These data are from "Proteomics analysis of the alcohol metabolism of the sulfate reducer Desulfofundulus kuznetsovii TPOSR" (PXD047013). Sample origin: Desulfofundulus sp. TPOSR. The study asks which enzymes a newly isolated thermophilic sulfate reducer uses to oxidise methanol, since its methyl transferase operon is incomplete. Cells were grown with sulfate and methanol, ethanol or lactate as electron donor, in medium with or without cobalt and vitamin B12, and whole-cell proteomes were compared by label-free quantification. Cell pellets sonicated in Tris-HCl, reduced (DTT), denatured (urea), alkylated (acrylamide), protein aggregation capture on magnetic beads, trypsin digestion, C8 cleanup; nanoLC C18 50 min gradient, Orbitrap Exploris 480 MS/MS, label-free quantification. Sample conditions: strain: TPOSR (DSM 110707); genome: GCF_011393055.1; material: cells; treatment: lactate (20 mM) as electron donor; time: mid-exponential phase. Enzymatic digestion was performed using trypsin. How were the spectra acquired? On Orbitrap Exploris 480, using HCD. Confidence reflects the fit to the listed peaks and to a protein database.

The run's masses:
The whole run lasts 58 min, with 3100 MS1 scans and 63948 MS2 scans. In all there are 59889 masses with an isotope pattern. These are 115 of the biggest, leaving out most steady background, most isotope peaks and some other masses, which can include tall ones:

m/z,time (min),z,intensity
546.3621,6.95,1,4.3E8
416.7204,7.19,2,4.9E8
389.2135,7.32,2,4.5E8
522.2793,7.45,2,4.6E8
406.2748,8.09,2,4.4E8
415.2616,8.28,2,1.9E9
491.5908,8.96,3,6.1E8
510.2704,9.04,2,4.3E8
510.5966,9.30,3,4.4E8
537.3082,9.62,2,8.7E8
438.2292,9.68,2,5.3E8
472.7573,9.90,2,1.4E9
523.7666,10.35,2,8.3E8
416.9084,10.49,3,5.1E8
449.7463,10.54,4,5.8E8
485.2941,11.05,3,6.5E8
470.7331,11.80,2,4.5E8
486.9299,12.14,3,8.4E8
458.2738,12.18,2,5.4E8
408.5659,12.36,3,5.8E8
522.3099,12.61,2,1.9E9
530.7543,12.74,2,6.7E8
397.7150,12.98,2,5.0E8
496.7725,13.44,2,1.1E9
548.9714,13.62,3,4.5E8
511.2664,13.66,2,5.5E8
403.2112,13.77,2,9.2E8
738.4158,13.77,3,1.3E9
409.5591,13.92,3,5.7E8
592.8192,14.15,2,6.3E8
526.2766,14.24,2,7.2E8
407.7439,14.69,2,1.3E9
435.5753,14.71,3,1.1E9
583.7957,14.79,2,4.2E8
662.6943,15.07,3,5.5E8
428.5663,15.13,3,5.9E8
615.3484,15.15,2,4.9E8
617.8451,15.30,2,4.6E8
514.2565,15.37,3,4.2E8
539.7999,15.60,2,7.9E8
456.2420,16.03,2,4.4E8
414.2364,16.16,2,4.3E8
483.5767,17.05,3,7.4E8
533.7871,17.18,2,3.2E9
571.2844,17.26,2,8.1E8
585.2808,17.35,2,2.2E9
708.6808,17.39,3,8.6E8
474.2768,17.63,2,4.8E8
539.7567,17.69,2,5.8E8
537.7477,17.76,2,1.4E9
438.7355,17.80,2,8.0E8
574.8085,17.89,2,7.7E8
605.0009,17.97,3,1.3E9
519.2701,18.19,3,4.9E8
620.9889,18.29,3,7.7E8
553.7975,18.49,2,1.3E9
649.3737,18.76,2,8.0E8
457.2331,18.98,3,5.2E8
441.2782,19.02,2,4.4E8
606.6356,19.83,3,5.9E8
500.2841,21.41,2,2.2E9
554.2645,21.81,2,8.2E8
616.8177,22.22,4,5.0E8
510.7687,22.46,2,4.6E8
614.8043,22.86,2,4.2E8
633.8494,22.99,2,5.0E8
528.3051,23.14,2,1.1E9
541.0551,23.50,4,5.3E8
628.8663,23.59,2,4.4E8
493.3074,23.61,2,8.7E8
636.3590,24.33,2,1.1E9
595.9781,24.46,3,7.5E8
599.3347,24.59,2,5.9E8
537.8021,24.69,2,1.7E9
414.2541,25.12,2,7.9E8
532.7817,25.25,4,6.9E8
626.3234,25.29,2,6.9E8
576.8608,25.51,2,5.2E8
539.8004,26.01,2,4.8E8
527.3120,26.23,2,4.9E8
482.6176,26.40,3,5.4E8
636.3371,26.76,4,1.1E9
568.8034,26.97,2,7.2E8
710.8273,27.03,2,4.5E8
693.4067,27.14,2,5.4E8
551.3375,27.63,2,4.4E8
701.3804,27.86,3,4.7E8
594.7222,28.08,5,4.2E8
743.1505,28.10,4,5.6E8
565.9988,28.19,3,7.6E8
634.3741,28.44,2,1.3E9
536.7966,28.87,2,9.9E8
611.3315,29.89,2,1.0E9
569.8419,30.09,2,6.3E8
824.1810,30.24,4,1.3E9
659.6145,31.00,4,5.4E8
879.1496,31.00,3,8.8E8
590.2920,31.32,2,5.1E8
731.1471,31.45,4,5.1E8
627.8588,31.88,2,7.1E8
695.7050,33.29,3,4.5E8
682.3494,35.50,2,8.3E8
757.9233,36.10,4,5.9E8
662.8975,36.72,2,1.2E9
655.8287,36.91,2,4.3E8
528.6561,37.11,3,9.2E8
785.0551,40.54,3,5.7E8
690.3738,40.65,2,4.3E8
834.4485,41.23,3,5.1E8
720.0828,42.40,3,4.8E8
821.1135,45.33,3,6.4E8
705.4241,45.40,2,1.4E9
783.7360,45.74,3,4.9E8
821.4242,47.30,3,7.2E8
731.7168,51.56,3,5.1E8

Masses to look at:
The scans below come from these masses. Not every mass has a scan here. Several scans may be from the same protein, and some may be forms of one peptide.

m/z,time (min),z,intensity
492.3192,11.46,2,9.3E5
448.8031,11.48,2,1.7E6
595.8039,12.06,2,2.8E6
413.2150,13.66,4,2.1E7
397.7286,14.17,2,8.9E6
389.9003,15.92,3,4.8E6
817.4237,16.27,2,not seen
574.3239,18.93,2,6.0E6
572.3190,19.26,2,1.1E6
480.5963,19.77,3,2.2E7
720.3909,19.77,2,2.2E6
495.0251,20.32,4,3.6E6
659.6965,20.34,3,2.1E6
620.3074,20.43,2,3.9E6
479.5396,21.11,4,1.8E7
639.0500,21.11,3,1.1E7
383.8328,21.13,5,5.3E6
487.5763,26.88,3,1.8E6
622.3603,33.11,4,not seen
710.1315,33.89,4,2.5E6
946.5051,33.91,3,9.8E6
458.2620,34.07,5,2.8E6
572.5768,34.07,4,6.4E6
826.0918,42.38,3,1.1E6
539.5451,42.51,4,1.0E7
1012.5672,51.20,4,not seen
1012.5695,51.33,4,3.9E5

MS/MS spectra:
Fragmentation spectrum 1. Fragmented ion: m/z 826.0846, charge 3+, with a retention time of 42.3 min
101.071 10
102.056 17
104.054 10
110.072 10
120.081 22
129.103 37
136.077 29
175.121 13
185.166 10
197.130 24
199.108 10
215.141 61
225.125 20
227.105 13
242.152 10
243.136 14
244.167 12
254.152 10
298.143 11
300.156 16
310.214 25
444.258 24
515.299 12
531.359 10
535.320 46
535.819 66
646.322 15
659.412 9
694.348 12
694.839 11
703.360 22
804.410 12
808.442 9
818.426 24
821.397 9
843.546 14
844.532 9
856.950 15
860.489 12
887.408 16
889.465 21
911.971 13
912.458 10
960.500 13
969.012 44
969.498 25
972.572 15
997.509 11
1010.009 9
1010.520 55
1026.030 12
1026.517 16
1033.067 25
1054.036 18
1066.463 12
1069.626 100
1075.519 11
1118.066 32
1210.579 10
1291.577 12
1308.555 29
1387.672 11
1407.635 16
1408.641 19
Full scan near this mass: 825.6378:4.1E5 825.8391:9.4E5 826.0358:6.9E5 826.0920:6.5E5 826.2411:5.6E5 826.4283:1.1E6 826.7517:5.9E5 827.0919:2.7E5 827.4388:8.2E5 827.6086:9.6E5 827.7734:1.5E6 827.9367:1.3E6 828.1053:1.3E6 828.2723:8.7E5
Ranking:
  ELGASPVGMPMSEVPEALQTGIIK and a sodium ion in place of a proton (+21.982 Da), position not fixed by the fragments - 40%
Protein: TRAP-type C4-dicarboxylate transport system, substrate-binding protein (SAMN02745219_00230, A0A1M6APT6, Desulfofundulus thermosubterraneus), if the peptide is right
Explained peaks: immonium Q = 101.071, a1+ = 102.056, immonium M = 104.054, y1-H2O+ = 129.103, a2+ = 215.141, b2-H2O+ = 225.125, LGA internal = 242.152, b2+ = 243.136, PVG internal = 254.152, PEA internal = 298.143, b3+ = 300.156, y5+ = 531.359, y10++ = 535.320, y6+ = 659.412, y8+ = 843.546, y17++ = 911.971, y9+ = 972.572, y19++ = 1010.009, y10+ = 1069.626, b13+ = 1308.555, b14+ = 1407.635, b14+ M+1 = 1408.641

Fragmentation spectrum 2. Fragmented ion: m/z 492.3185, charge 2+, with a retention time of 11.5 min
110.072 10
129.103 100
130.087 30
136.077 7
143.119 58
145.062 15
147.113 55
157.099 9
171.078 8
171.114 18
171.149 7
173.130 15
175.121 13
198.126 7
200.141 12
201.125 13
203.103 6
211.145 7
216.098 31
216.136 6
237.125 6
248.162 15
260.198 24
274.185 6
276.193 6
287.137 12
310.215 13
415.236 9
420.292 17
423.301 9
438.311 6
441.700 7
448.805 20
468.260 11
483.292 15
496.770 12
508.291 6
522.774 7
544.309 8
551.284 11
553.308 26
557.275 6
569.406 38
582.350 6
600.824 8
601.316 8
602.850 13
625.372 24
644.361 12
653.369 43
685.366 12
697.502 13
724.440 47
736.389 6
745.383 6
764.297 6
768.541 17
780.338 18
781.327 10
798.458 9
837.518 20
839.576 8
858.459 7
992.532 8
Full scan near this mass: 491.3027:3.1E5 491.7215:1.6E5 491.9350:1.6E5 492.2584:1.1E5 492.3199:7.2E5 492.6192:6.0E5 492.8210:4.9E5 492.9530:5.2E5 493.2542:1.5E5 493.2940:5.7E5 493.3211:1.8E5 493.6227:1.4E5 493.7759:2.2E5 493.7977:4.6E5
Ranking:
  SGAAKPIVLK - 99%
Protein: TRAP-type C4-dicarboxylate transport system, substrate-binding protein (SAMN02745219_00230, A0A1M6APT6, Desulfofundulus thermosubterraneus)
Explained peaks: y1-H2O+ = 129.103, y1-NH3+ = 130.087, b2+ = 145.062, y1+ = 147.113, b3+ = 216.098, y2+ = 260.198, b4+ = 287.137, PIV internal = 310.215, b5+ = 415.236, y8++ = 420.292, PIVL internal = 423.301, KPIV internal = 438.311, y9++ = 448.805, y5+ = 569.406, b7+ = 625.372, y6+ = 697.502, b8+ = 724.440, y7+ = 768.541, b9+ = 837.518, y8+ = 839.576
Looks chimeric with: AVTVIGHLKGHDTK/3 at m/z 492.62, with b2+ = 171.114, y2+ = 248.162, y5+ = 557.275, y6+ = 685.366, y7+ = 798.458, y9+ = 992.532

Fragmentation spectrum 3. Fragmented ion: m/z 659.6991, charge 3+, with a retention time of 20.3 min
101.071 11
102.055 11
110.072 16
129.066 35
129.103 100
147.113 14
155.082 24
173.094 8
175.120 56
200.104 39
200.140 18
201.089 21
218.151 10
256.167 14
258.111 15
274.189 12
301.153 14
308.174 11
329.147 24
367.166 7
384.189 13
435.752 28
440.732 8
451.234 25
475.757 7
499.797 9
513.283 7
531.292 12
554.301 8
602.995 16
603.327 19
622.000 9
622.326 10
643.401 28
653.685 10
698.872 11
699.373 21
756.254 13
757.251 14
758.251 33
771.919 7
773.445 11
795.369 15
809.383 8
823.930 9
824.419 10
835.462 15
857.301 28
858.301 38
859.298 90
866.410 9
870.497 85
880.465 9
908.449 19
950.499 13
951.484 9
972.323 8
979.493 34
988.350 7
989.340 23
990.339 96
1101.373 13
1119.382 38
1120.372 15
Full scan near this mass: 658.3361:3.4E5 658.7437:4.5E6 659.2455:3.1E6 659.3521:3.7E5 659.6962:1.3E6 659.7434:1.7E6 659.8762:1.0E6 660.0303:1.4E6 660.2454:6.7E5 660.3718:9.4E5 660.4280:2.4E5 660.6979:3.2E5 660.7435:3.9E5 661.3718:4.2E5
Ranking:
  LGHKDDEIAKPLAEELAK - 99%
Protein: Prenylated flavin chaperone LpdD-like domain-containing protein (SAMN02745219_02513, A0A1M6J5A0, Desulfofundulus thermosubterraneus)
Explained peaks: immonium E = 102.055, immonium H = 110.072, y1-H2O+ = 129.103, y1+ = 147.113, y2-H2O+ = 200.140, y2+ = 218.151, b3+ = 308.174, y8++ = 435.752, y9++ = 499.797, b10++ = 554.301, y16+++ = 602.995, y16+++ M+1 = 603.327, y17+++ = 622.000, prec-H2O+++ = 653.685, y7+ = 773.445, b7+ = 795.369, b15++ = 823.930, y15++ = 835.462, y8+ = 870.497, b16++ = 880.465, b8+ = 908.449, b9+ = 979.493

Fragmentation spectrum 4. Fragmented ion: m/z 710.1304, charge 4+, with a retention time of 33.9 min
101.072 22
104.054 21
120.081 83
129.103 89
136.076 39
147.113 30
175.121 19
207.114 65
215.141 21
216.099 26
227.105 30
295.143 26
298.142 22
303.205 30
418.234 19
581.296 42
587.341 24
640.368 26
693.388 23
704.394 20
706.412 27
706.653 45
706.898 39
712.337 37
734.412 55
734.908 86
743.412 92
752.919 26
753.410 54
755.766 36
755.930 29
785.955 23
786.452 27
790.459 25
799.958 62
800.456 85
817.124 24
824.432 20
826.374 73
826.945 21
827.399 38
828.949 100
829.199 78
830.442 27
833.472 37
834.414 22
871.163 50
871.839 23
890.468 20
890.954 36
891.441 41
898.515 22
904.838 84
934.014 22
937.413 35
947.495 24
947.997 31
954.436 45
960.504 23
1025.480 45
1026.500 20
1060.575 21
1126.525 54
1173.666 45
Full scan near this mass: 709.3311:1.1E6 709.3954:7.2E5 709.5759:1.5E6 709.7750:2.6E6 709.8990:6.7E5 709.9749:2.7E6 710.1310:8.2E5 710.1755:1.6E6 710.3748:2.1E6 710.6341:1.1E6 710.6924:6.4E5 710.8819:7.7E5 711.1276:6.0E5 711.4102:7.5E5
Ranking:
  TNNKVKVELFPGGTLLTAQNMYDGVK - 99%
Protein: TRAP-type C4-dicarboxylate transport system, substrate-binding protein (SAMN02745219_00230, A0A1M6APT6, Desulfofundulus thermosubterraneus)
Explained peaks: immonium Q = 101.072, immonium M = 104.054, immonium F = 120.081, y1-H2O+ = 129.103, immonium Y = 136.076, y1+ = 147.113, b2+ = 216.099, y3+ = 303.205, y4+ = 418.234, y5+ = 581.296, b10++ = 587.341, y6+ = 712.337, b14-H2O++ = 734.412, b14-H2O++ M+1 = 734.908, b14++ = 743.412, b15++ = 799.958, b15++ M+1 = 800.456, y7+ = 826.374, b17-NH3++ = 898.515, b18-NH3++ = 934.014, y8-NH3+ = 937.413, y8+ = 954.436, y9+ = 1025.480, y10+ = 1126.525, b10+ = 1173.666

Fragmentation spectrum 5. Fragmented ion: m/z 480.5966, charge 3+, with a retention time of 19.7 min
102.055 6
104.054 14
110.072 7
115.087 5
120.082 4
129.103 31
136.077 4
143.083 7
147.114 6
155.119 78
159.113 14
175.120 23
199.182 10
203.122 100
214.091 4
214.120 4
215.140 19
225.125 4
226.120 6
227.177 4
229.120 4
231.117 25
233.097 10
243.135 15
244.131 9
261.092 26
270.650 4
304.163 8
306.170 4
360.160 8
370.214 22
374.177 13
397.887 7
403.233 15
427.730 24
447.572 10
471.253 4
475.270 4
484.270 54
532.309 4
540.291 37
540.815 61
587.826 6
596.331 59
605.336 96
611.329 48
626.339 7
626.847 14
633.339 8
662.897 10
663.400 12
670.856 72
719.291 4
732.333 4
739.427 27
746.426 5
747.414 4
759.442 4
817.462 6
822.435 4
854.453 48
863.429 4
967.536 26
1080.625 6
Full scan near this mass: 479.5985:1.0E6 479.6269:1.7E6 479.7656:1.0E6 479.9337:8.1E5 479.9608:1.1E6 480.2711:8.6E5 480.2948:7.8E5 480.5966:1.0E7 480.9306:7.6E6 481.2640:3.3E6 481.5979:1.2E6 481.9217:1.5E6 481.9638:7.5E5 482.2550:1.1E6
Ranking:
  VMELLDKAHVER - 99%
Protein: Hydroxylamine reductase (hcp, A0A1M6IQ41, Desulfofundulus thermosubterraneus)
Explained peaks: immonium E = 102.055, immonium M = 104.054, immonium H = 110.072, y1+ = 175.120, LL-CO internal = 199.182, a2+ = 203.122, EL-CO internal = 215.140, EL-H2O internal = 225.125, LL internal = 227.177, LD internal = 229.120, b2+ = 231.117, ME-CO internal = 233.097, EL internal = 243.135, DK internal = 244.131, ME internal = 261.092, y4++ = 270.650, y2+ = 304.163, y5++ = 306.170, b3+ = 360.160, y6++ = 370.214, MEL internal = 374.177, y3+ = 403.233, y7++ = 427.730, y11+++ = 447.572, y8-H2O++ = 475.270, y8++ = 484.270, y4+ = 540.291, y9++ = 540.815, y10-H2O++ = 596.331, y10++ = 605.336, y5+ = 611.329, b11++ = 633.339, y11++ = 670.856, y6+ = 739.427, y7+ = 854.453, y8+ = 967.536, y9+ = 1080.625

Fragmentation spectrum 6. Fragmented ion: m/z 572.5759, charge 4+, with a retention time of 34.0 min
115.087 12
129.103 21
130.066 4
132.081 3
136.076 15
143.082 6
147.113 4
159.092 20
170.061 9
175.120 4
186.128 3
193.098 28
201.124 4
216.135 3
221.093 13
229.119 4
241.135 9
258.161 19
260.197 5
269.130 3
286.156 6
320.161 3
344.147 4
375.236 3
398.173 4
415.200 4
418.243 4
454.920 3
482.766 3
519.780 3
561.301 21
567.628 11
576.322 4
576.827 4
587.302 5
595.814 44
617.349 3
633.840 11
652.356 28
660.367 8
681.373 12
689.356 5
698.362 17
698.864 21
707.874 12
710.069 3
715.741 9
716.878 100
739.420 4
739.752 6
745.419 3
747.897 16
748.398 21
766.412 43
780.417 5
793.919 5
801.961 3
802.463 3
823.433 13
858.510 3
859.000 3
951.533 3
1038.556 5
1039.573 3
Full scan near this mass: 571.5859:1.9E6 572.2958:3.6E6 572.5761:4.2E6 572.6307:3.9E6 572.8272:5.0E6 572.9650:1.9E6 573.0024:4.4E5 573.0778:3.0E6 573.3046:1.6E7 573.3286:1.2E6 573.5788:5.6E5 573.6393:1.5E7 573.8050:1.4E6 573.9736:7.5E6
Ranking:
  AAWDKILKPIQDKYVEELK - 99%
Protein: TRAP-type C4-dicarboxylate transport system, substrate-binding protein (SAMN02745219_00230, A0A1M6APT6, Desulfofundulus thermosubterraneus)
Explained peaks: a2+ = 115.087, y1-H2O+ = 129.103, immonium Y = 136.076, b2+ = 143.082, y1+ = 147.113, immonium W = 159.092, y2+ = 260.197, y5+ = 617.349, y11++ = 681.373, y17+++ = 715.741, y18+++ = 739.420, y18+++ M+1 = 739.752, y12++ = 745.419, y6+ = 780.417, y13++ = 801.961, y13++ M+1 = 802.463, y14++ = 858.510
Looks chimeric with: GYVEDLSKYVGETVR/3 at m/z 572.30, with y1+ = 175.120, b2+ = 221.093, b3+ = 320.161, y3+ = 375.236, y5+ = 561.301, y6+ = 660.367, y7+ = 823.433, y8+ = 951.533, y9+ = 1038.556

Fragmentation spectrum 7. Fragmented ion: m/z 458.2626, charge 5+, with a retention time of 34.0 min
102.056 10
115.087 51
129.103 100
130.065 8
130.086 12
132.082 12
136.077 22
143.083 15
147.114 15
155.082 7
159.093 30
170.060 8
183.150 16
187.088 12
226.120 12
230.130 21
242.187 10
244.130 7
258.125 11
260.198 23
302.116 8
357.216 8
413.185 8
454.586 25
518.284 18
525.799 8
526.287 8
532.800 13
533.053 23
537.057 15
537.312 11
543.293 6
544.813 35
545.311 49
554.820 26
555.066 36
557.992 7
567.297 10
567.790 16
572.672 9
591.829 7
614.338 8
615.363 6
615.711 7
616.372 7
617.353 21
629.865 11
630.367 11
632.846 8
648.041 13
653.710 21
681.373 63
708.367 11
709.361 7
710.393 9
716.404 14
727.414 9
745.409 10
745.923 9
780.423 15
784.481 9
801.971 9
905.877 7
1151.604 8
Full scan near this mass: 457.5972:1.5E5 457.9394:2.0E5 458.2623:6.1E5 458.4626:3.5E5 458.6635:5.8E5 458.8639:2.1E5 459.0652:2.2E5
The same neutral mass as scan 6, in a different charge state and at about the same time. The peaks in common include scan 6's b2+, y1+, y2+, y5+, y6+, y11++ and y13++.
Ranking:
  AAWDKILKPIQDKYVEELK - 99%
Protein: TRAP-type C4-dicarboxylate transport system, substrate-binding protein (SAMN02745219_00230, A0A1M6APT6, Desulfofundulus thermosubterraneus)
Explained peaks: immonium E = 102.056, a2+ = 115.087, y1-H2O+ = 129.103, y1-NH3+ = 130.086, immonium Y = 136.077, b2+ = 143.083, y1+ = 147.114, immonium W = 159.093, y2-H2O+ = 242.187, y2+ = 260.198, DKI internal = 357.216, y11+++ = 454.586, y4+ = 518.284, WDKI internal = 543.293, y9-H2O++ = 567.297, y9-NH3++ = 567.790, y14+++ = 572.672, y15+++ = 615.363, y5+ = 617.353, y10++ = 632.846, y16+++ = 653.710, y11++ = 681.373, b13-NH3++ = 745.923, y6+ = 780.423, y13++ = 801.971, y9+ = 1151.604

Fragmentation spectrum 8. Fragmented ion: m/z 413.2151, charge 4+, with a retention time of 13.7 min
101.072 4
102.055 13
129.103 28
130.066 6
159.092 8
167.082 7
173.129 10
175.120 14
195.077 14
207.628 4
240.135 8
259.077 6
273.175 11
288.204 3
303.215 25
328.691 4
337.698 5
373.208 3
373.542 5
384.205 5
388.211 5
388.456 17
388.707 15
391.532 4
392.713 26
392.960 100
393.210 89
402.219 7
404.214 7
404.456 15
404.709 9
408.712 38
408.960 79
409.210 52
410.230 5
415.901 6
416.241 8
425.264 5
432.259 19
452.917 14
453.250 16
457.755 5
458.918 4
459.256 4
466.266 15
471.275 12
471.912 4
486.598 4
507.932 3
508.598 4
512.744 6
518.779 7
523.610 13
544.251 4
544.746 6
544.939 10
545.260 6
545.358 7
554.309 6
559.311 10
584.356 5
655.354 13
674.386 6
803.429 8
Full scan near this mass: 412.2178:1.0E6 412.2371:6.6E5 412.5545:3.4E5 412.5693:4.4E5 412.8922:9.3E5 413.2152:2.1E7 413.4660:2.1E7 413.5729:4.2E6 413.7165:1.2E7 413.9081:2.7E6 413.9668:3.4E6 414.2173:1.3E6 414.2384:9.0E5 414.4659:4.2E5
Ranking:
  QM[+15.9949]EKWKEELEKR - 99%
Protein: TRAP-type C4-dicarboxylate transport system, substrate-binding protein (SAMN02745219_00230, A0A1M6APT6, Desulfofundulus thermosubterraneus)
Explained peaks: a1+ = 101.072, immonium E = 102.055, immonium W = 159.092, y1+ = 175.120, y3-H2O++ = 207.628, b2-NH3+ = 259.077, y4++ = 273.175, y2+ = 303.215, y5-H2O++ = 328.691, y5++ = 337.698, y8+++ = 373.208, y6-H2O++ = 393.210, y6++ = 402.219, prec-H2O++++ = 408.712, prec-NH3++++ = 408.960, prec-NH3++++ M+1 = 409.210, y9+++ = 415.901, y3+ = 432.259, y7-NH3++ = 457.755, y10+++ = 458.918, y10+++ M+1 = 459.256, y7++ = 466.266, y11+++ = 507.932, b8-H2O++ = 544.251, b8-NH3++ = 544.746, y8++ = 559.311, y5+ = 674.386, y6+ = 803.429

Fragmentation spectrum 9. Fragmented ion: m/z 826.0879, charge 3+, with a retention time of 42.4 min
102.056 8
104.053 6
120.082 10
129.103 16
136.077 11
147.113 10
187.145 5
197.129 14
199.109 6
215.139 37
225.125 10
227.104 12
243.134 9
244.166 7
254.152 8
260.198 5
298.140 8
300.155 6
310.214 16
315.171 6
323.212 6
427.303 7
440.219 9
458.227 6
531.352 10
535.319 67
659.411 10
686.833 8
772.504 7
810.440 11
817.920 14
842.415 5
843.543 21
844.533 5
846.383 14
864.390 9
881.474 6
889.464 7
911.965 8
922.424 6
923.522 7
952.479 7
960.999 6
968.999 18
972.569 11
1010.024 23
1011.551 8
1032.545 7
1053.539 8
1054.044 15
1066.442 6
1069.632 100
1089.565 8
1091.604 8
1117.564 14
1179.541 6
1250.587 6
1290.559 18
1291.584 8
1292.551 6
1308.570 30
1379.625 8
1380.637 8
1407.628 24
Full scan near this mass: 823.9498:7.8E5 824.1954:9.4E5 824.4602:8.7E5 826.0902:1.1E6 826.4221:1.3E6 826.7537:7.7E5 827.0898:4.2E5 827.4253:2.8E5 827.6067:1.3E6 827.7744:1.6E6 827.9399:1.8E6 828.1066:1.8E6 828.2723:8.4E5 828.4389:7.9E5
Ranking:
  ELGASPVGMPMSEVPEALQTGIIK with a sodium ion in place of a proton (+21.982 Da); the site is not settled - 90%
Protein: TRAP-type C4-dicarboxylate transport system, substrate-binding protein (SAMN02745219_00230, A0A1M6APT6, Desulfofundulus thermosubterraneus)
Explained peaks: a1+ = 102.056, immonium M = 104.053, y1-H2O+ = 129.103, y1+ = 147.113, y3++ = 187.145, PV internal = 197.129, PE-CO internal = 199.109, a2+ = 215.139, b2-H2O+ = 225.125, PE internal = 227.104, b2+ = 243.134, PVG internal = 254.152, y2+ = 260.198, PEA internal = 298.140, b3+ = 300.155, b5-H2O+ = 440.219, b5+ = 458.227, y5+ = 531.352, y10++ = 535.319, y6+ = 659.411, y7+ = 772.504, y15++ = 817.920, b9+ = 842.415, y8+ = 843.543, y17++ = 911.965, y18-H2O++ = 952.479, y9+ = 972.569, y19++ = 1010.024, y20++ = 1053.539, y20++ M+1 = 1054.044, y10+ = 1069.632, y22++ = 1117.564, b13-H2O+ = 1290.559, b13+ = 1308.570, b14+ = 1407.628

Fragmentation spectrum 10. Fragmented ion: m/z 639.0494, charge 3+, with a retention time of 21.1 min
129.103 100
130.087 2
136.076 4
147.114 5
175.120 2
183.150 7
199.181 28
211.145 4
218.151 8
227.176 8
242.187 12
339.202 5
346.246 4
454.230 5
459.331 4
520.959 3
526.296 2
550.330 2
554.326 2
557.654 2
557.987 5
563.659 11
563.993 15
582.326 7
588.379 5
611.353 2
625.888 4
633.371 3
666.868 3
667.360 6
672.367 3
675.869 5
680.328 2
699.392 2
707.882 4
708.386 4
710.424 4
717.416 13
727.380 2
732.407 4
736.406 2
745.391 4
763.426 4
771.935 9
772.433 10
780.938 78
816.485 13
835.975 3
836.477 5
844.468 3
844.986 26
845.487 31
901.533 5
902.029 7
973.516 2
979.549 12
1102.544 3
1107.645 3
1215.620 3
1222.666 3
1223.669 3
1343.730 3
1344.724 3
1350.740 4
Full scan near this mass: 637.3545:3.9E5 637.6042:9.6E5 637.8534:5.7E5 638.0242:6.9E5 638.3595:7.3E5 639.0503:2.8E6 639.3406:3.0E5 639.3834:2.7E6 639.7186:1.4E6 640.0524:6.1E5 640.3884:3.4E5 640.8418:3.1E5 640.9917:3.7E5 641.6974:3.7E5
Ranking:
  ILKPIQDKYVEELKAK - 99%
Protein: TRAP-type C4-dicarboxylate transport system, substrate-binding protein (SAMN02745219_00230, A0A1M6APT6, Desulfofundulus thermosubterraneus)
Explained peaks: y1-H2O+ = 129.103, y1-NH3+ = 130.087, immonium Y = 136.076, y1+ = 147.114, PI-CO internal = 183.150, a2+ = 199.181, PI internal = 211.145, y2+ = 218.151, b2+ = 227.176, LK internal = 242.187, PIQ internal = 339.202, y3+ = 346.246, PIQD internal = 454.230, y4+ = 459.331, y13+++ = 520.959, b9++ = 550.330, y9++ = 554.326, y14+++ = 563.659, y14+++ M+1 = 563.993, PIQDK internal = 582.326, y5+ = 588.379, prec-NH3+++ = 633.371, y11-H2O++ = 666.868, y11-NH3++ = 667.360, y11++ = 675.869, y6+ = 717.416, y12++ = 732.407, PIQDKY internal = 745.391, y13-H2O++ = 771.935, y13-H2O++ M+1 = 772.433, y13++ = 780.938, y7+ = 816.485, y14-H2O++ = 835.975, y14-NH3++ = 836.477, y14++ = 844.986, y14++ M+1 = 845.487, y15++ = 901.533, y15++ M+1 = 902.029, y8+ = 979.549, y9+ = 1107.645, y10+ = 1222.666, y10+ M+1 = 1223.669, y11+ = 1350.740

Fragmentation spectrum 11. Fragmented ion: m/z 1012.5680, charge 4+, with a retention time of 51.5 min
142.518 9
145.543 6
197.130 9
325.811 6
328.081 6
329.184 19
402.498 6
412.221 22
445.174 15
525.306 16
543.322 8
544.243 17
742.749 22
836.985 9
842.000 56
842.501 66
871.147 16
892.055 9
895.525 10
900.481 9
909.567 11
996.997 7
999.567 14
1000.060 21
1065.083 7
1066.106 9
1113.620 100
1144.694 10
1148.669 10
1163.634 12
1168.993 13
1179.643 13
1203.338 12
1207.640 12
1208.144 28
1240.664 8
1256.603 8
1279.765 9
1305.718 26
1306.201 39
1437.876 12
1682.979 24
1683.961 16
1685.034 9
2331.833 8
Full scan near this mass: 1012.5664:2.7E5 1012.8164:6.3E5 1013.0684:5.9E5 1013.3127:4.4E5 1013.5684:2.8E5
Ranking:
  ISGALTPVLKELGASPVGMPMSEVPEALQTGIIK[+14.0157]GLVSSR - 25%
  ISGALTPVLKELGASPVGMPMSEVPE[+14.0157]ALQTGIIKGLVSSR - 5%
The peaks do not settle the modification site.
Protein: TRAP-type C4-dicarboxylate transport system, substrate-binding protein (SAMN02745219_00230, A0A1M6APT6, Desulfofundulus thermosubterraneus), if the peptide is right
Explained peaks (top candidate): PV internal = 197.130, b4+ = 329.184, PMSE internal = 445.174, b6-H2O+ = 525.306, b6+ = 543.322, PMSEV internal = 544.243, y21+++ = 742.749, b18-H2O++ = 836.985, y16++ = 842.000, y16++ M+1 = 842.501, y19++ = 999.567, y19++ M+1 = 1000.060, y20++ = 1065.083, y21++ = 1113.620, y11+ = 1144.694, y34+++ = 1168.993, y23++ = 1207.640, y23++ M+1 = 1208.144, b13+ = 1279.765, y25++ = 1305.718, y16+ = 1682.979

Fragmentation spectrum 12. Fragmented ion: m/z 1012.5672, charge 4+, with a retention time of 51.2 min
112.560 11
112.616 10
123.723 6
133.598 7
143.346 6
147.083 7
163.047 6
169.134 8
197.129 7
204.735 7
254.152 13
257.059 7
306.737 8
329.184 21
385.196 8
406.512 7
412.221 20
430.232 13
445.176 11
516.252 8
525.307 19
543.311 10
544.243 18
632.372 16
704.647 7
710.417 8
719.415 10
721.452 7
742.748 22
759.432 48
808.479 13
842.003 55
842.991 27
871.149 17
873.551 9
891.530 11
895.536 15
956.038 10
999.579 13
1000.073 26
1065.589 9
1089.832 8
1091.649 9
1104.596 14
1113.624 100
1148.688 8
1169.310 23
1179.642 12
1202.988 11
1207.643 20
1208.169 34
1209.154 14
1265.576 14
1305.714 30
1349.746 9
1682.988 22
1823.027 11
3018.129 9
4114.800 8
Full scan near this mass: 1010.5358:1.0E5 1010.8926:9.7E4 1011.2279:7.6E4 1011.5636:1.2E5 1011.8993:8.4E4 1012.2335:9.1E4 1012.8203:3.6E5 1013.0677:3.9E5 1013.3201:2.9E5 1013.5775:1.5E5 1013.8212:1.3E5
Ranking:
  ISGALTPVLKELGASPVGMPMSEVPEALQTGIIKGLVSSR[+14.0157] - 30%
Protein: TRAP-type C4-dicarboxylate transport system, substrate-binding protein (SAMN02745219_00230, A0A1M6APT6, Desulfofundulus thermosubterraneus), if the peptide is right
Explained peaks: PV-CO internal = 169.134, PV internal = 197.129, PVG internal = 254.152, b4+ = 329.184, PMSE internal = 445.176, b6-H2O+ = 525.307, b6+ = 543.311, PMSEV internal = 544.243, y6+ = 632.372, b15-H2O++ = 710.417, b15++ = 719.415, y21+++ = 742.748, b16-NH3++ = 759.432, b17-H2O++ = 808.479, y16++ = 842.003, y8+ = 873.551, y17++ = 891.530, y18++ = 956.038, y19++ = 999.579, y19++ M+1 = 1000.073, b11-H2O+ = 1091.649, y21-H2O++ = 1104.596, y21++ = 1113.624, y23++ = 1207.643, y25++ = 1305.714, prec+++ = 1349.746, y16+ = 1682.988

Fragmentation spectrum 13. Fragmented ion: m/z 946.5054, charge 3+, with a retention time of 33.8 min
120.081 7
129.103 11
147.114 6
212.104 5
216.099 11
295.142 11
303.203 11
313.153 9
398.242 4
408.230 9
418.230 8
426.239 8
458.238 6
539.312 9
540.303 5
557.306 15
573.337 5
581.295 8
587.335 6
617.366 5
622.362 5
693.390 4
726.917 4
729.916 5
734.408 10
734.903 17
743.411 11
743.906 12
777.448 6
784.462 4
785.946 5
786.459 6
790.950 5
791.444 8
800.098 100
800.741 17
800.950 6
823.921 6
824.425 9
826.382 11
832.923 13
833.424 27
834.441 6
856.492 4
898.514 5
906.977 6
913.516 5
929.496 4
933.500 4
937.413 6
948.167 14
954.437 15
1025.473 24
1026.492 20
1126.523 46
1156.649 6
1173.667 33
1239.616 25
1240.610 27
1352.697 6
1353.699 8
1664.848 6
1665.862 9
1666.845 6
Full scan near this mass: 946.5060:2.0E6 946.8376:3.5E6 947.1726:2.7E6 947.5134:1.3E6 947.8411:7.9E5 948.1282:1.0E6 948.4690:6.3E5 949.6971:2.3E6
The same neutral mass as scan 4, in a different charge state and at about the same time. Shared peaks include scan 4's y1+, y3+, y4+, y5+, y7+, y8+, y9+ and y10+.
Ranking:
  TNNKVKVELFPGGTLLTAQNMYDGVK - 99%
Protein: TRAP-type C4-dicarboxylate transport system, substrate-binding protein (SAMN02745219_00230, A0A1M6APT6, Desulfofundulus thermosubterraneus)
Explained peaks: immonium F = 120.081, y1-H2O+ = 129.103, y1+ = 147.114, PGG internal = 212.104, b2+ = 216.099, y3+ = 303.203, PGGT internal = 313.153, y4+ = 418.230, PGGTL internal = 426.239, b4+ = 458.238, b5+ = 557.306, y5+ = 581.295, b10++ = 587.335, b14-H2O++ = 734.408, b14-NH3++ = 734.903, b14++ = 743.411, b7+ = 784.462, b15-H2O++ = 790.950, b15-NH3++ = 791.444, y16-H2O++ = 823.921, y16-H2O++ M+1 = 824.425, y7+ = 826.382, y16++ = 832.923, b16++ = 856.492, b17-NH3++ = 898.514, b8+ = 913.516, y8-NH3+ = 937.413, y8+ = 954.437, y9+ = 1025.473, y10+ = 1126.523, b10-NH3+ = 1156.649, b10+ = 1173.667, y11+ = 1239.616, y11+ M+1 = 1240.610, y12+ = 1352.697, y12+ M+1 = 1353.699, y16+ = 1664.848, y16+ M+1 = 1665.862

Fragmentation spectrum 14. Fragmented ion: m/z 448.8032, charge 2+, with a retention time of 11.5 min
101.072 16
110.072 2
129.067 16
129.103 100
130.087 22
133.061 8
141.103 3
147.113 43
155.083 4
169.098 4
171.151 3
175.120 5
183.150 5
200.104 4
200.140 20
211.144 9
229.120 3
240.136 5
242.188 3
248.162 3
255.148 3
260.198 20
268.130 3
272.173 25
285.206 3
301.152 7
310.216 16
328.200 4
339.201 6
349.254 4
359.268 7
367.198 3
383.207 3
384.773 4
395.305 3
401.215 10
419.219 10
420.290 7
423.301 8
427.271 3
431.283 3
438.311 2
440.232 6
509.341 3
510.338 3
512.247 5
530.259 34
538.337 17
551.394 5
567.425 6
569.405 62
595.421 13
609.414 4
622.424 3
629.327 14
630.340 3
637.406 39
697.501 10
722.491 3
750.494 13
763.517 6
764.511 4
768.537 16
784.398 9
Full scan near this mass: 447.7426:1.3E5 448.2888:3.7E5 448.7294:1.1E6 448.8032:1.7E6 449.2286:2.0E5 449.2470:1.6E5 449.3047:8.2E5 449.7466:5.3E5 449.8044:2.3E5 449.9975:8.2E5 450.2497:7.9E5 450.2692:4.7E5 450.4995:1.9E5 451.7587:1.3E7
Relative to scan 2, this peptide measures about 87.03 Da lighter. The two peak together, so the shorter may have broken off the longer in the ion source. Recurring here: scan 2's y1+, y2+, y5+, y6+, y7+ and y8++. Moved by the same mass: that scan's b3+ to 129.067 (b2+ here), b4+ to 200.104 (b3+ here), b5+ to 328.200 (b4+ here), b7+ to 538.337 (b6+ here), b8+ to 637.406 (b7+ here).
Ranking:
  GAAKPIVLK - 99%
Protein: TRAP-type C4-dicarboxylate transport system, substrate-binding protein (SAMN02745219_00230, A0A1M6APT6, Desulfofundulus thermosubterraneus)
Explained peaks: a2+ = 101.072, b2+ = 129.067, y1-H2O+ = 129.103, y1-NH3+ = 130.087, y1+ = 147.113, PI-CO internal = 183.150, b3+ = 200.104, AK internal = 200.140, PI internal = 211.144, y2-H2O+ = 242.188, y2+ = 260.198, y5++ = 285.206, PIV internal = 310.216, b4+ = 328.200, y6++ = 349.254, y3+ = 359.268, y7++ = 384.773, y8++ = 420.290, PIVL internal = 423.301, KPIV internal = 438.311, a6+ = 510.338, b6+ = 538.337, y5+ = 569.405, a7+ = 609.414, b7+ = 637.406, y6+ = 697.501, a8+ = 722.491, b8+ = 750.494, y7+ = 768.537

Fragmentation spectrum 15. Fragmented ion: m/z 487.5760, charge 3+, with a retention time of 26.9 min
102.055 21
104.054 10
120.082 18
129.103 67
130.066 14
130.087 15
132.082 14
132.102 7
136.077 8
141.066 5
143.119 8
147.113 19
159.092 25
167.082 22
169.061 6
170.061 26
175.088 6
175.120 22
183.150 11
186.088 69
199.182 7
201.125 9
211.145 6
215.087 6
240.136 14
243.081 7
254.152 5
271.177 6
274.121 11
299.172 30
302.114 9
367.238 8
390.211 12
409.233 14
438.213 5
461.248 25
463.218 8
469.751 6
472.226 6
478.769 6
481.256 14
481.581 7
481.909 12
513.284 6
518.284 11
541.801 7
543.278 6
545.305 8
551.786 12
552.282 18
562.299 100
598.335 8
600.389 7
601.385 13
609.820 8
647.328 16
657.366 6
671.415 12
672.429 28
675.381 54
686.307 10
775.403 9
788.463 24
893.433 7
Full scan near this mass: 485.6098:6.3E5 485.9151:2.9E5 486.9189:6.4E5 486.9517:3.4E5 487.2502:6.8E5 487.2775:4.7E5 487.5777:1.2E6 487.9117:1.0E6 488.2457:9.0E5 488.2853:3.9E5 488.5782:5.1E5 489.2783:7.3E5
Ranking:
  [-17.0265]-QMEKWKEELEK - 99%
Protein: TRAP-type C4-dicarboxylate transport system, substrate-binding protein (SAMN02745219_00230, A0A1M6APT6, Desulfofundulus thermosubterraneus)
Explained peaks: immonium E = 102.055, immonium M = 104.054, y1-H2O+ = 129.103, y2-NH3++ = 130.066, y1-NH3+ = 130.087, y1+ = 147.113, immonium W = 159.092, a2+ = 215.087, b2+ = 243.081, b7-H2O++ = 463.218, b7++ = 472.226, y7++ = 481.256, prec-H2O+++ = 481.581, prec-NH3+++ = 481.909, y4+ = 518.284, y8++ = 545.305, y9++ = 609.820, y5+ = 647.328, b5+ = 686.307

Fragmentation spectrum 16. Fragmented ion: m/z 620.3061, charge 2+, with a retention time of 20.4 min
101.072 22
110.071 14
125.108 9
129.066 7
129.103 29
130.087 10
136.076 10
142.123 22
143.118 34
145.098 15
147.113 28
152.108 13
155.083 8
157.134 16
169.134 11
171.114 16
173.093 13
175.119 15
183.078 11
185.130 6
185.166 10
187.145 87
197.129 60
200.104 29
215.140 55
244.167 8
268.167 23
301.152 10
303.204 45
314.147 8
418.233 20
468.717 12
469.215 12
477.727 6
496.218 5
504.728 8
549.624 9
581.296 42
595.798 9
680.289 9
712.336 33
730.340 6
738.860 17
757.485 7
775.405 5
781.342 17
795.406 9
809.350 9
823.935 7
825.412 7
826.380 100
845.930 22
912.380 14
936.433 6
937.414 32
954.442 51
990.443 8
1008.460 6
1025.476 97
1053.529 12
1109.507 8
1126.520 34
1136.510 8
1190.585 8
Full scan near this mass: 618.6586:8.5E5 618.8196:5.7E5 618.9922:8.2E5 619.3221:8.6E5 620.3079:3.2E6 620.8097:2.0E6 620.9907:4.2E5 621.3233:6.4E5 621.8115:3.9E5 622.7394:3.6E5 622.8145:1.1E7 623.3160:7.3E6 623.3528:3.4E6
Compared with scan 4, the neutral mass is about 1597.89 Da lighter. The peaks in common include that scan's y3+, y4+, y5+, y6+, y7+, y8+, y9+ and y10+.
Ranking:
  LTAQNMYDGVK - 99%
Protein: TRAP-type C4-dicarboxylate transport system, substrate-binding protein (SAMN02745219_00230, A0A1M6APT6, Desulfofundulus thermosubterraneus)
Explained peaks: immonium Q = 101.072, y1-H2O+ = 129.103, y1-NH3+ = 130.087, immonium Y = 136.076, TA-CO internal = 145.098, y1+ = 147.113, TA-H2O internal = 155.083, TA internal = 173.093, a2+ = 187.145, b2-H2O+ = 197.129, AQ internal = 200.104, b2+ = 215.140, b3-H2O+ = 268.167, TAQ internal = 301.152, y3+ = 303.204, AQN internal = 314.147, y4+ = 418.233, y8-H2O++ = 468.717, y8-NH3++ = 469.215, y8++ = 477.727, y9-NH3++ = 504.728, y5+ = 581.296, y6+ = 712.336, y7-NH3+ = 809.350, y7+ = 826.380, y8-H2O+ = 936.433, b8+ = 937.414, y8+ = 954.442, y9-NH3+ = 1008.460, y9+ = 1025.476, y10-NH3+ = 1109.507, y10+ = 1126.520

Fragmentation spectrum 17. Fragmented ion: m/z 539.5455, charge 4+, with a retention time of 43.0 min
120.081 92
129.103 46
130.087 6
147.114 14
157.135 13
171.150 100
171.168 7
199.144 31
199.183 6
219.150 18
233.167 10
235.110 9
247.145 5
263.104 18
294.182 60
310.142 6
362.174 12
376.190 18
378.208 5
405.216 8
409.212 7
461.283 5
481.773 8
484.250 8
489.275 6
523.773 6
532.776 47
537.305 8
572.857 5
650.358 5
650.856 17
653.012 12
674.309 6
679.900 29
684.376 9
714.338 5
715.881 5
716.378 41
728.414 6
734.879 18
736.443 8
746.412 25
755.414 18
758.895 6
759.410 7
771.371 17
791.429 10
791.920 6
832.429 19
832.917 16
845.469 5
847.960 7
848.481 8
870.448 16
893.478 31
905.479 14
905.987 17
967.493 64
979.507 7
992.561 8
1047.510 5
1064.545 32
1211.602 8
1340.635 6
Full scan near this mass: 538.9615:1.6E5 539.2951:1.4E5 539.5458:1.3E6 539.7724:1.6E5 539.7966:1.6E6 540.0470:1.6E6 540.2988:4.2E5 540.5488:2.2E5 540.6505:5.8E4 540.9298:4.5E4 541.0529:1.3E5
Ranking:
  VVFDLIKEFPPDAFKDFK - 99%
Protein: TRAP-type C4-dicarboxylate transport system, substrate-binding protein (SAMN02745219_00230, A0A1M6APT6, Desulfofundulus thermosubterraneus)
Explained peaks: immonium F = 120.081, y1-H2O+ = 129.103, y1-NH3+ = 130.087, y1+ = 147.114, a2+ = 171.150, b2+ = 199.144, VF-CO internal = 219.150, FD-CO internal = 235.110, VF internal = 247.145, FD internal = 263.104, y2+ = 294.182, PPD internal = 310.142, VFD internal = 362.174, FDL internal = 376.190, y6++ = 378.208, KEF internal = 405.216, y3+ = 409.212, y8++ = 484.250, FDLI internal = 489.275, y9-H2O++ = 523.773, y9++ = 532.776, y4+ = 537.305, y16+++ = 653.012, y5+ = 684.376, y12++ = 734.879, y6+ = 755.414, y13++ = 791.429, y14++ = 847.960, y7+ = 870.448, y15++ = 905.479, y15++ M+1 = 905.987, y8+ = 967.493, y9-NH3+ = 1047.510, y9+ = 1064.545, y10+ = 1211.602

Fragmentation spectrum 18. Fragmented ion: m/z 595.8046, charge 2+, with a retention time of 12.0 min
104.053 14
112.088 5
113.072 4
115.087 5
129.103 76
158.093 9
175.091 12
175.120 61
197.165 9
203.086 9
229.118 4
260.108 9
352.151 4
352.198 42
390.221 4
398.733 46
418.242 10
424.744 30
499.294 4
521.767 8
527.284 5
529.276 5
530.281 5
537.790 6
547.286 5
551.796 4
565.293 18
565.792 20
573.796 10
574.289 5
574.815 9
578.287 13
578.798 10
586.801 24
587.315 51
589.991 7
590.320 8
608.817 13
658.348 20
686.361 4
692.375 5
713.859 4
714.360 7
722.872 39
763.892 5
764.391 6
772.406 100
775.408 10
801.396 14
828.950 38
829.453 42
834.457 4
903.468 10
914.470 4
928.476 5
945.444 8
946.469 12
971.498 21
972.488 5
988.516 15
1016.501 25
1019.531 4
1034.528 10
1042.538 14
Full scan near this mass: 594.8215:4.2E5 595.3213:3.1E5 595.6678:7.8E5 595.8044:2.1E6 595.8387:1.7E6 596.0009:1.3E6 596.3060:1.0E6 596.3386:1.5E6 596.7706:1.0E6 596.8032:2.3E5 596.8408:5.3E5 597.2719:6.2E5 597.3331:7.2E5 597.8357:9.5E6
Ranking:
  MAGLDRETAAR - 99%
Protein: Undecaprenyl-diphosphatase (uppP, A0A1M6B767, Desulfofundulus thermosubterraneus)
Explained peaks: immonium M = 104.053, immonium R-NH3 = 112.088, y1-NH3+ = 158.093, a2+ = 175.091, y1+ = 175.120, b2+ = 203.086, b3+ = 260.108, y6++ = 352.198, y4+ = 418.242, y10-NH3++ = 521.767, y5-H2O+ = 529.276, y10++ = 530.281, y5+ = 547.286, prec-H2O++ = 586.801, y6-NH3+ = 686.361, y7-NH3+ = 801.396, y8-NH3+ = 914.470, b9+ = 945.444, y9-NH3+ = 971.498, y9+ = 988.516, y10-NH3+ = 1042.538

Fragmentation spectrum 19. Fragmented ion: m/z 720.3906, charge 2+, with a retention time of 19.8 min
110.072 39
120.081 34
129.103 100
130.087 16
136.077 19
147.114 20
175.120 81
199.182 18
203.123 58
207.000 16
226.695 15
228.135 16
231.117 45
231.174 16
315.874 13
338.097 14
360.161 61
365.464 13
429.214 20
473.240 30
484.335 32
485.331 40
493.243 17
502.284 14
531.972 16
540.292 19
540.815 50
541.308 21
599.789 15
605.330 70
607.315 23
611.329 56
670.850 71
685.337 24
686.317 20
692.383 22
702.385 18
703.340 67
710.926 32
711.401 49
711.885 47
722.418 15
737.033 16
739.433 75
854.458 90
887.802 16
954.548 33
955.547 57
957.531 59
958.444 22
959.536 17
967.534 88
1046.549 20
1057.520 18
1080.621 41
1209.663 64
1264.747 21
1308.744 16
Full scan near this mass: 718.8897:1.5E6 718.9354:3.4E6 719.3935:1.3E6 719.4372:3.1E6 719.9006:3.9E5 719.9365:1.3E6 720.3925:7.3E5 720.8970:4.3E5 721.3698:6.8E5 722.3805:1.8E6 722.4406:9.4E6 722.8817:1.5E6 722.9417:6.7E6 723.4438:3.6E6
Same neutral mass as scan 5, in a different charge state and at about the same time. Shared peaks include scan 5's y5+, y6+, y7+, y8+, y9+, y9++, y10++ and y11++.
Ranking:
  VMELLDKAHVER - 99%
Protein: Hydroxylamine reductase (hcp, A0A1M6IQ41, Desulfofundulus thermosubterraneus)
Explained peaks: immonium H = 110.072, y1+ = 175.120, a2+ = 203.123, b2+ = 231.117, b3+ = 360.161, b4+ = 473.240, y4+ = 540.292, y9++ = 540.815, y10++ = 605.330, y5+ = 611.329, y11++ = 670.850, prec-NH3++ = 711.885, y6+ = 739.433, y7+ = 854.458, y8+ = 967.534, y9+ = 1080.621, y10+ = 1209.663

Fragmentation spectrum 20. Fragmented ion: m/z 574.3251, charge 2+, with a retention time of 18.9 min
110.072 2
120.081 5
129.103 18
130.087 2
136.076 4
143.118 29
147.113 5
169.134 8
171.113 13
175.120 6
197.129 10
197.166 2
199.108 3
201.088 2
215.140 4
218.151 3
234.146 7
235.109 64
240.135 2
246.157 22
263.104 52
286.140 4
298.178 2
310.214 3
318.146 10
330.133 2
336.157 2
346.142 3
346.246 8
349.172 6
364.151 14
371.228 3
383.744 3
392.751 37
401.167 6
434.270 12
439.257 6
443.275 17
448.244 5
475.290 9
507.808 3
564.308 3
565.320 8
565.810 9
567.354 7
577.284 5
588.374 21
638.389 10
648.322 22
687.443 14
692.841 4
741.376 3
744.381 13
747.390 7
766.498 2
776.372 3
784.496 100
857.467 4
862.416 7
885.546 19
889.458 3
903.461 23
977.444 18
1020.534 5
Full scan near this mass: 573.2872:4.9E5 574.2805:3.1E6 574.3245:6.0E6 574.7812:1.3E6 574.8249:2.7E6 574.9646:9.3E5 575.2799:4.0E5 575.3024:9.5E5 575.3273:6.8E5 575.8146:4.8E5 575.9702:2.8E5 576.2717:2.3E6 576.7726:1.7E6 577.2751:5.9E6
Ranking:
  DFTPVIEKAK - 99%
Protein: Hydroxylamine reductase (hcp, A0A1M6IQ41, Desulfofundulus thermosubterraneus)
Explained peaks: immonium F = 120.081, y1-H2O+ = 129.103, y1-NH3+ = 130.087, y1+ = 147.113, PV-CO internal = 169.134, PV internal = 197.129, TP internal = 199.108, y2+ = 218.151, a2+ = 235.109, b2+ = 263.104, TPV internal = 298.178, PVI internal = 310.214, a3+ = 336.157, b3-H2O+ = 346.142, y3+ = 346.246, b3+ = 364.151, IEK internal = 371.228, y7-H2O++ = 383.744, y7++ = 392.751, y8-H2O++ = 434.270, PVIE internal = 439.257, y8++ = 443.275, y4+ = 475.290, y9-H2O++ = 507.808, prec-H2O++ = 565.320, prec-NH3++ = 565.810, PVIEK internal = 567.354, y5+ = 588.374, PVIEKA internal = 638.389, y6+ = 687.443, y7+ = 784.496, y8+ = 885.546
Looks chimeric with: GLDDVAEVDSK/2 at m/z 574.28, with b2+ = 171.113, y2+ = 234.146, b3+ = 286.140, y3+ = 349.172, b4+ = 401.167, y4+ = 448.244, y5+ = 577.284, y6+ = 648.322, y7+ = 747.390, y8+ = 862.416, y9+ = 977.444

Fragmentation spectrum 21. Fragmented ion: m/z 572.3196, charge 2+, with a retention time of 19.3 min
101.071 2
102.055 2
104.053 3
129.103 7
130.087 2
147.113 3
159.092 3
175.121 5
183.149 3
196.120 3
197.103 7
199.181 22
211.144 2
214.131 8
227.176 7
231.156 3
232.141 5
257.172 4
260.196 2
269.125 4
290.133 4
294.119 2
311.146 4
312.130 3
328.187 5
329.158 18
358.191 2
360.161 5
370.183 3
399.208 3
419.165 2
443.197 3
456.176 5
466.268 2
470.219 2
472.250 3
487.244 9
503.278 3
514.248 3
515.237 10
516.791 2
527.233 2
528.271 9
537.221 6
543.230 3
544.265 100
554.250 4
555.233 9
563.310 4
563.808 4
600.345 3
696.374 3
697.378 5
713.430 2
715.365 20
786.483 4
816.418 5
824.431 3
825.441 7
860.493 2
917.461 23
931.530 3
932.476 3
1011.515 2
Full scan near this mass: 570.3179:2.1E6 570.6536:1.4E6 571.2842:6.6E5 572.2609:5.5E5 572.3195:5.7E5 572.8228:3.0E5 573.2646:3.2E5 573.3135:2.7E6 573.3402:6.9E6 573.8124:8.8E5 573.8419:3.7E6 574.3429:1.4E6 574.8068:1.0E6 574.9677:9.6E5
Ranking:
  LITTPDQDLK - 99%
Protein: Hydroxylamine reductase (hcp, A0A1M6IQ41, Desulfofundulus thermosubterraneus)
Explained peaks: immonium Q = 101.071, y1-H2O+ = 129.103, y1-NH3+ = 130.087, y1+ = 147.113, a2+ = 199.181, b2+ = 227.176, y2+ = 260.196, y6++ = 358.191, PDQD internal = 456.176, y4+ = 503.278, prec-H2O++ = 563.310, prec-NH3++ = 563.808, y6+ = 715.365, y7+ = 816.418, y8+ = 917.461

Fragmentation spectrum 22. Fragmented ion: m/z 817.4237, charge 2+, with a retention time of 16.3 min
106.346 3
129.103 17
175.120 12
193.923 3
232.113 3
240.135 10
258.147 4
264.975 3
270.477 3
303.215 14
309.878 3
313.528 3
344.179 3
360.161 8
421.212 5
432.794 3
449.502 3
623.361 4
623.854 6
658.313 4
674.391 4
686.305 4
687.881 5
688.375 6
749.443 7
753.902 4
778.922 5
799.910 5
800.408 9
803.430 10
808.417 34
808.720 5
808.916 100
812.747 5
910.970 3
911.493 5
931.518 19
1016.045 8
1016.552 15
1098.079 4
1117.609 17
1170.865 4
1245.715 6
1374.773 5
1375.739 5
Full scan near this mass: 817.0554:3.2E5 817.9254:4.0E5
Compared with scan 8, the neutral mass is about 16.00 Da lighter. Shared peaks include that scan's y1+, y2+, y5+ and y6+.
Ranking:
  QMEKWKEELEKR - 99%
Protein: TRAP-type C4-dicarboxylate transport system, substrate-binding protein (SAMN02745219_00230, A0A1M6APT6, Desulfofundulus thermosubterraneus)
Explained peaks: y1+ = 175.120, a2+ = 232.113, EK-H2O internal = 240.135, EK internal = 258.147, y2+ = 303.215, y9++ = 623.361, y5+ = 674.391, b5-NH3+ = 686.305, y10++ = 687.881, y6+ = 803.430, prec-H2O++ = 808.417, prec-NH3++ = 808.916, y7+ = 931.518, y8+ = 1117.609, y9+ = 1245.715, y10+ = 1374.773

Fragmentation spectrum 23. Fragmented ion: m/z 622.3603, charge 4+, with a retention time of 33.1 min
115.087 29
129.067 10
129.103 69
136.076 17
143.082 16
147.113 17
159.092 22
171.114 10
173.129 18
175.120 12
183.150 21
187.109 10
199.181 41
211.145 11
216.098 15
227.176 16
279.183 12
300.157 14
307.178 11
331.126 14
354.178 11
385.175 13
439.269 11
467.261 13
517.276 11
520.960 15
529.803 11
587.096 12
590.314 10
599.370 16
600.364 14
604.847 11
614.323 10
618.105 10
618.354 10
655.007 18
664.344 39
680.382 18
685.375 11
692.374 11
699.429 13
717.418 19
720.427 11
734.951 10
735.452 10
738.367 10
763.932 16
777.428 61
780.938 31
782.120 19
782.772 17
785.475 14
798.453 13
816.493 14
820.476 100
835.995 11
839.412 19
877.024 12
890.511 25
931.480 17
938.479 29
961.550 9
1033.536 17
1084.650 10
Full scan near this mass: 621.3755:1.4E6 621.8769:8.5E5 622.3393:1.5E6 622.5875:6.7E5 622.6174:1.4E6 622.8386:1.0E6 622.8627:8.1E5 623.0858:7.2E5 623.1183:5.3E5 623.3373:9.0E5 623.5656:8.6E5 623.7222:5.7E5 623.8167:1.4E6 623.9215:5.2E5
Relative to scan 7, the neutral mass is about 199.14 Da heavier. Shared peaks include scan 7's b2+ and y1+. Shifted by that mass, divided by the ion's charge: that scan's y4+ to 717.418 (y6+ here), y5+ to 816.493 (y7+ here), y11++ to 780.938 (y13++ here), y11+++ to 520.960 (y13+++ here).
Ranking:
  AAWDKILKPIQDKYVEELKAK - 90%
Protein: TRAP-type C4-dicarboxylate transport system, substrate-binding protein (SAMN02745219_00230, A0A1M6APT6, Desulfofundulus thermosubterraneus)
Explained peaks: a2+ = 115.087, y1-H2O+ = 129.103, immonium Y = 136.076, b2+ = 143.082, y1+ = 147.113, immonium W = 159.092, y13+++ = 520.960, prec-NH3++++ = 618.105, prec-NH3++++ M+1 = 618.354, b6+ = 685.375, y6+ = 717.418, y13++ = 780.938, y19+++ = 782.120, b7+ = 798.453, y7+ = 816.493, y8-H2O+ = 961.550
Looks chimeric with: AGGPALLFENVR/2 at m/z 622.34, with b2+ = 129.067, y1+ = 175.120, b5+ = 354.178, b6+ = 467.261, y4+ = 517.276, y5+ = 664.344, y6+ = 777.428, y7+ = 890.511

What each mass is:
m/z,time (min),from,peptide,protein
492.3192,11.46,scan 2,SGAAKPIVLK,"TRAP-type C4-dicarboxylate transport system, substrate-binding protein (A0A1M6APT6)"
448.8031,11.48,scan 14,GAAKPIVLK,"TRAP-type C4-dicarboxylate transport system, substrate-binding protein (A0A1M6APT6)"
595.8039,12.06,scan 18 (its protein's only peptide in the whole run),MAGLDRETAAR,uppP (rests on one peptide)
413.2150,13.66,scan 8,QM[+15.9949]EKWKEELEKR,"TRAP-type C4-dicarboxylate transport system, substrate-binding protein (A0A1M6APT6)"
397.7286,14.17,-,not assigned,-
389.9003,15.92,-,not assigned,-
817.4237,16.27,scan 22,QMEKWKEELEKR,"TRAP-type C4-dicarboxylate transport system, substrate-binding protein (A0A1M6APT6)"
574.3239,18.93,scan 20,DFTPVIEKAK,hcp
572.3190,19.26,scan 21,LITTPDQDLK,hcp
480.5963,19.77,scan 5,VMELLDKAHVER,hcp
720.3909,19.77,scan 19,VMELLDKAHVER,hcp
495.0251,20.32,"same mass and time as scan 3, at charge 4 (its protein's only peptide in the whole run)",LGHKDDEIAKPLAEELAK,Prenylated flavin chaperone LpdD-like domain-containing protein (A0A1M6J5A0) (rests on one peptide)
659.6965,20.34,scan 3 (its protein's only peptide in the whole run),LGHKDDEIAKPLAEELAK,Prenylated flavin chaperone LpdD-like domain-containing protein (A0A1M6J5A0) (rests on one peptide)
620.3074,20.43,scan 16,LTAQNMYDGVK,"TRAP-type C4-dicarboxylate transport system, substrate-binding protein (A0A1M6APT6)"
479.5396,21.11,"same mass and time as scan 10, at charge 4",ILKPIQDKYVEELKAK,"TRAP-type C4-dicarboxylate transport system, substrate-binding protein (A0A1M6APT6)"
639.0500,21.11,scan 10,ILKPIQDKYVEELKAK,"TRAP-type C4-dicarboxylate transport system, substrate-binding protein (A0A1M6APT6)"
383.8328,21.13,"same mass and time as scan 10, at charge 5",ILKPIQDKYVEELKAK,"TRAP-type C4-dicarboxylate transport system, substrate-binding protein (A0A1M6APT6)"
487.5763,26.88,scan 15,[-17.0265]-QMEKWKEELEK,"TRAP-type C4-dicarboxylate transport system, substrate-binding protein (A0A1M6APT6)"
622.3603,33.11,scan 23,AAWDKILKPIQDKYVEELKAK,"TRAP-type C4-dicarboxylate transport system, substrate-binding protein (A0A1M6APT6)"
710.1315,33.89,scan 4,TNNKVKVELFPGGTLLTAQNMYDGVK,"TRAP-type C4-dicarboxylate transport system, substrate-binding protein (A0A1M6APT6)"
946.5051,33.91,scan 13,TNNKVKVELFPGGTLLTAQNMYDGVK,"TRAP-type C4-dicarboxylate transport system, substrate-binding protein (A0A1M6APT6)"
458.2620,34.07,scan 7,AAWDKILKPIQDKYVEELK,"TRAP-type C4-dicarboxylate transport system, substrate-binding protein (A0A1M6APT6)"
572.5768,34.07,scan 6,AAWDKILKPIQDKYVEELK,"TRAP-type C4-dicarboxylate transport system, substrate-binding protein (A0A1M6APT6)"
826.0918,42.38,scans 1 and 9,ELGASPVGMPMSEVPEALQTGIIK + a sodium ion in place of a proton (+21.982 Da) (site open),"TRAP-type C4-dicarboxylate transport system, substrate-binding protein (A0A1M6APT6)"
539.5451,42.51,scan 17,VVFDLIKEFPPDAFKDFK,"TRAP-type C4-dicarboxylate transport system, substrate-binding protein (A0A1M6APT6)"
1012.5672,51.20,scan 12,ISGALTPVLKELGASPVGMPMSEVPEALQTGIIKGLVSSR[+14.0157] (only a guess),"TRAP-type C4-dicarboxylate transport system, substrate-binding protein (A0A1M6APT6), if the peptide is right"
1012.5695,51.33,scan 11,ISGALTPVLKELGASPVGMPMSEVPEALQTGIIK[+14.0157]GLVSSR (only a guess),"TRAP-type C4-dicarboxylate transport system, substrate-binding protein (A0A1M6APT6), if the peptide is right"

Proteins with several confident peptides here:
- Scans 2, 4, 6, 7, 8, 9, 10, 13, 14, 15, 16, 17, 22 and 23: 11 peptides of TRAP-type C4-dicarboxylate transport system, substrate-binding protein (SAMN02745219_00230, A0A1M6APT6, Desulfofundulus thermosubterraneus). These scans cover residues 37-46, 60-97, 136-153, 194-217 and 311-331 of its 352 residues. Scans 1, 11 and 12 may belong here too.
- Scans 5, 19, 20 and 21: 3 peptides of Hydroxylamine reductase (hcp, A0A1M6IQ41, Desulfofundulus thermosubterraneus). These scans cover residues 94-105, 227-236 and 414-423 of its 428 residues.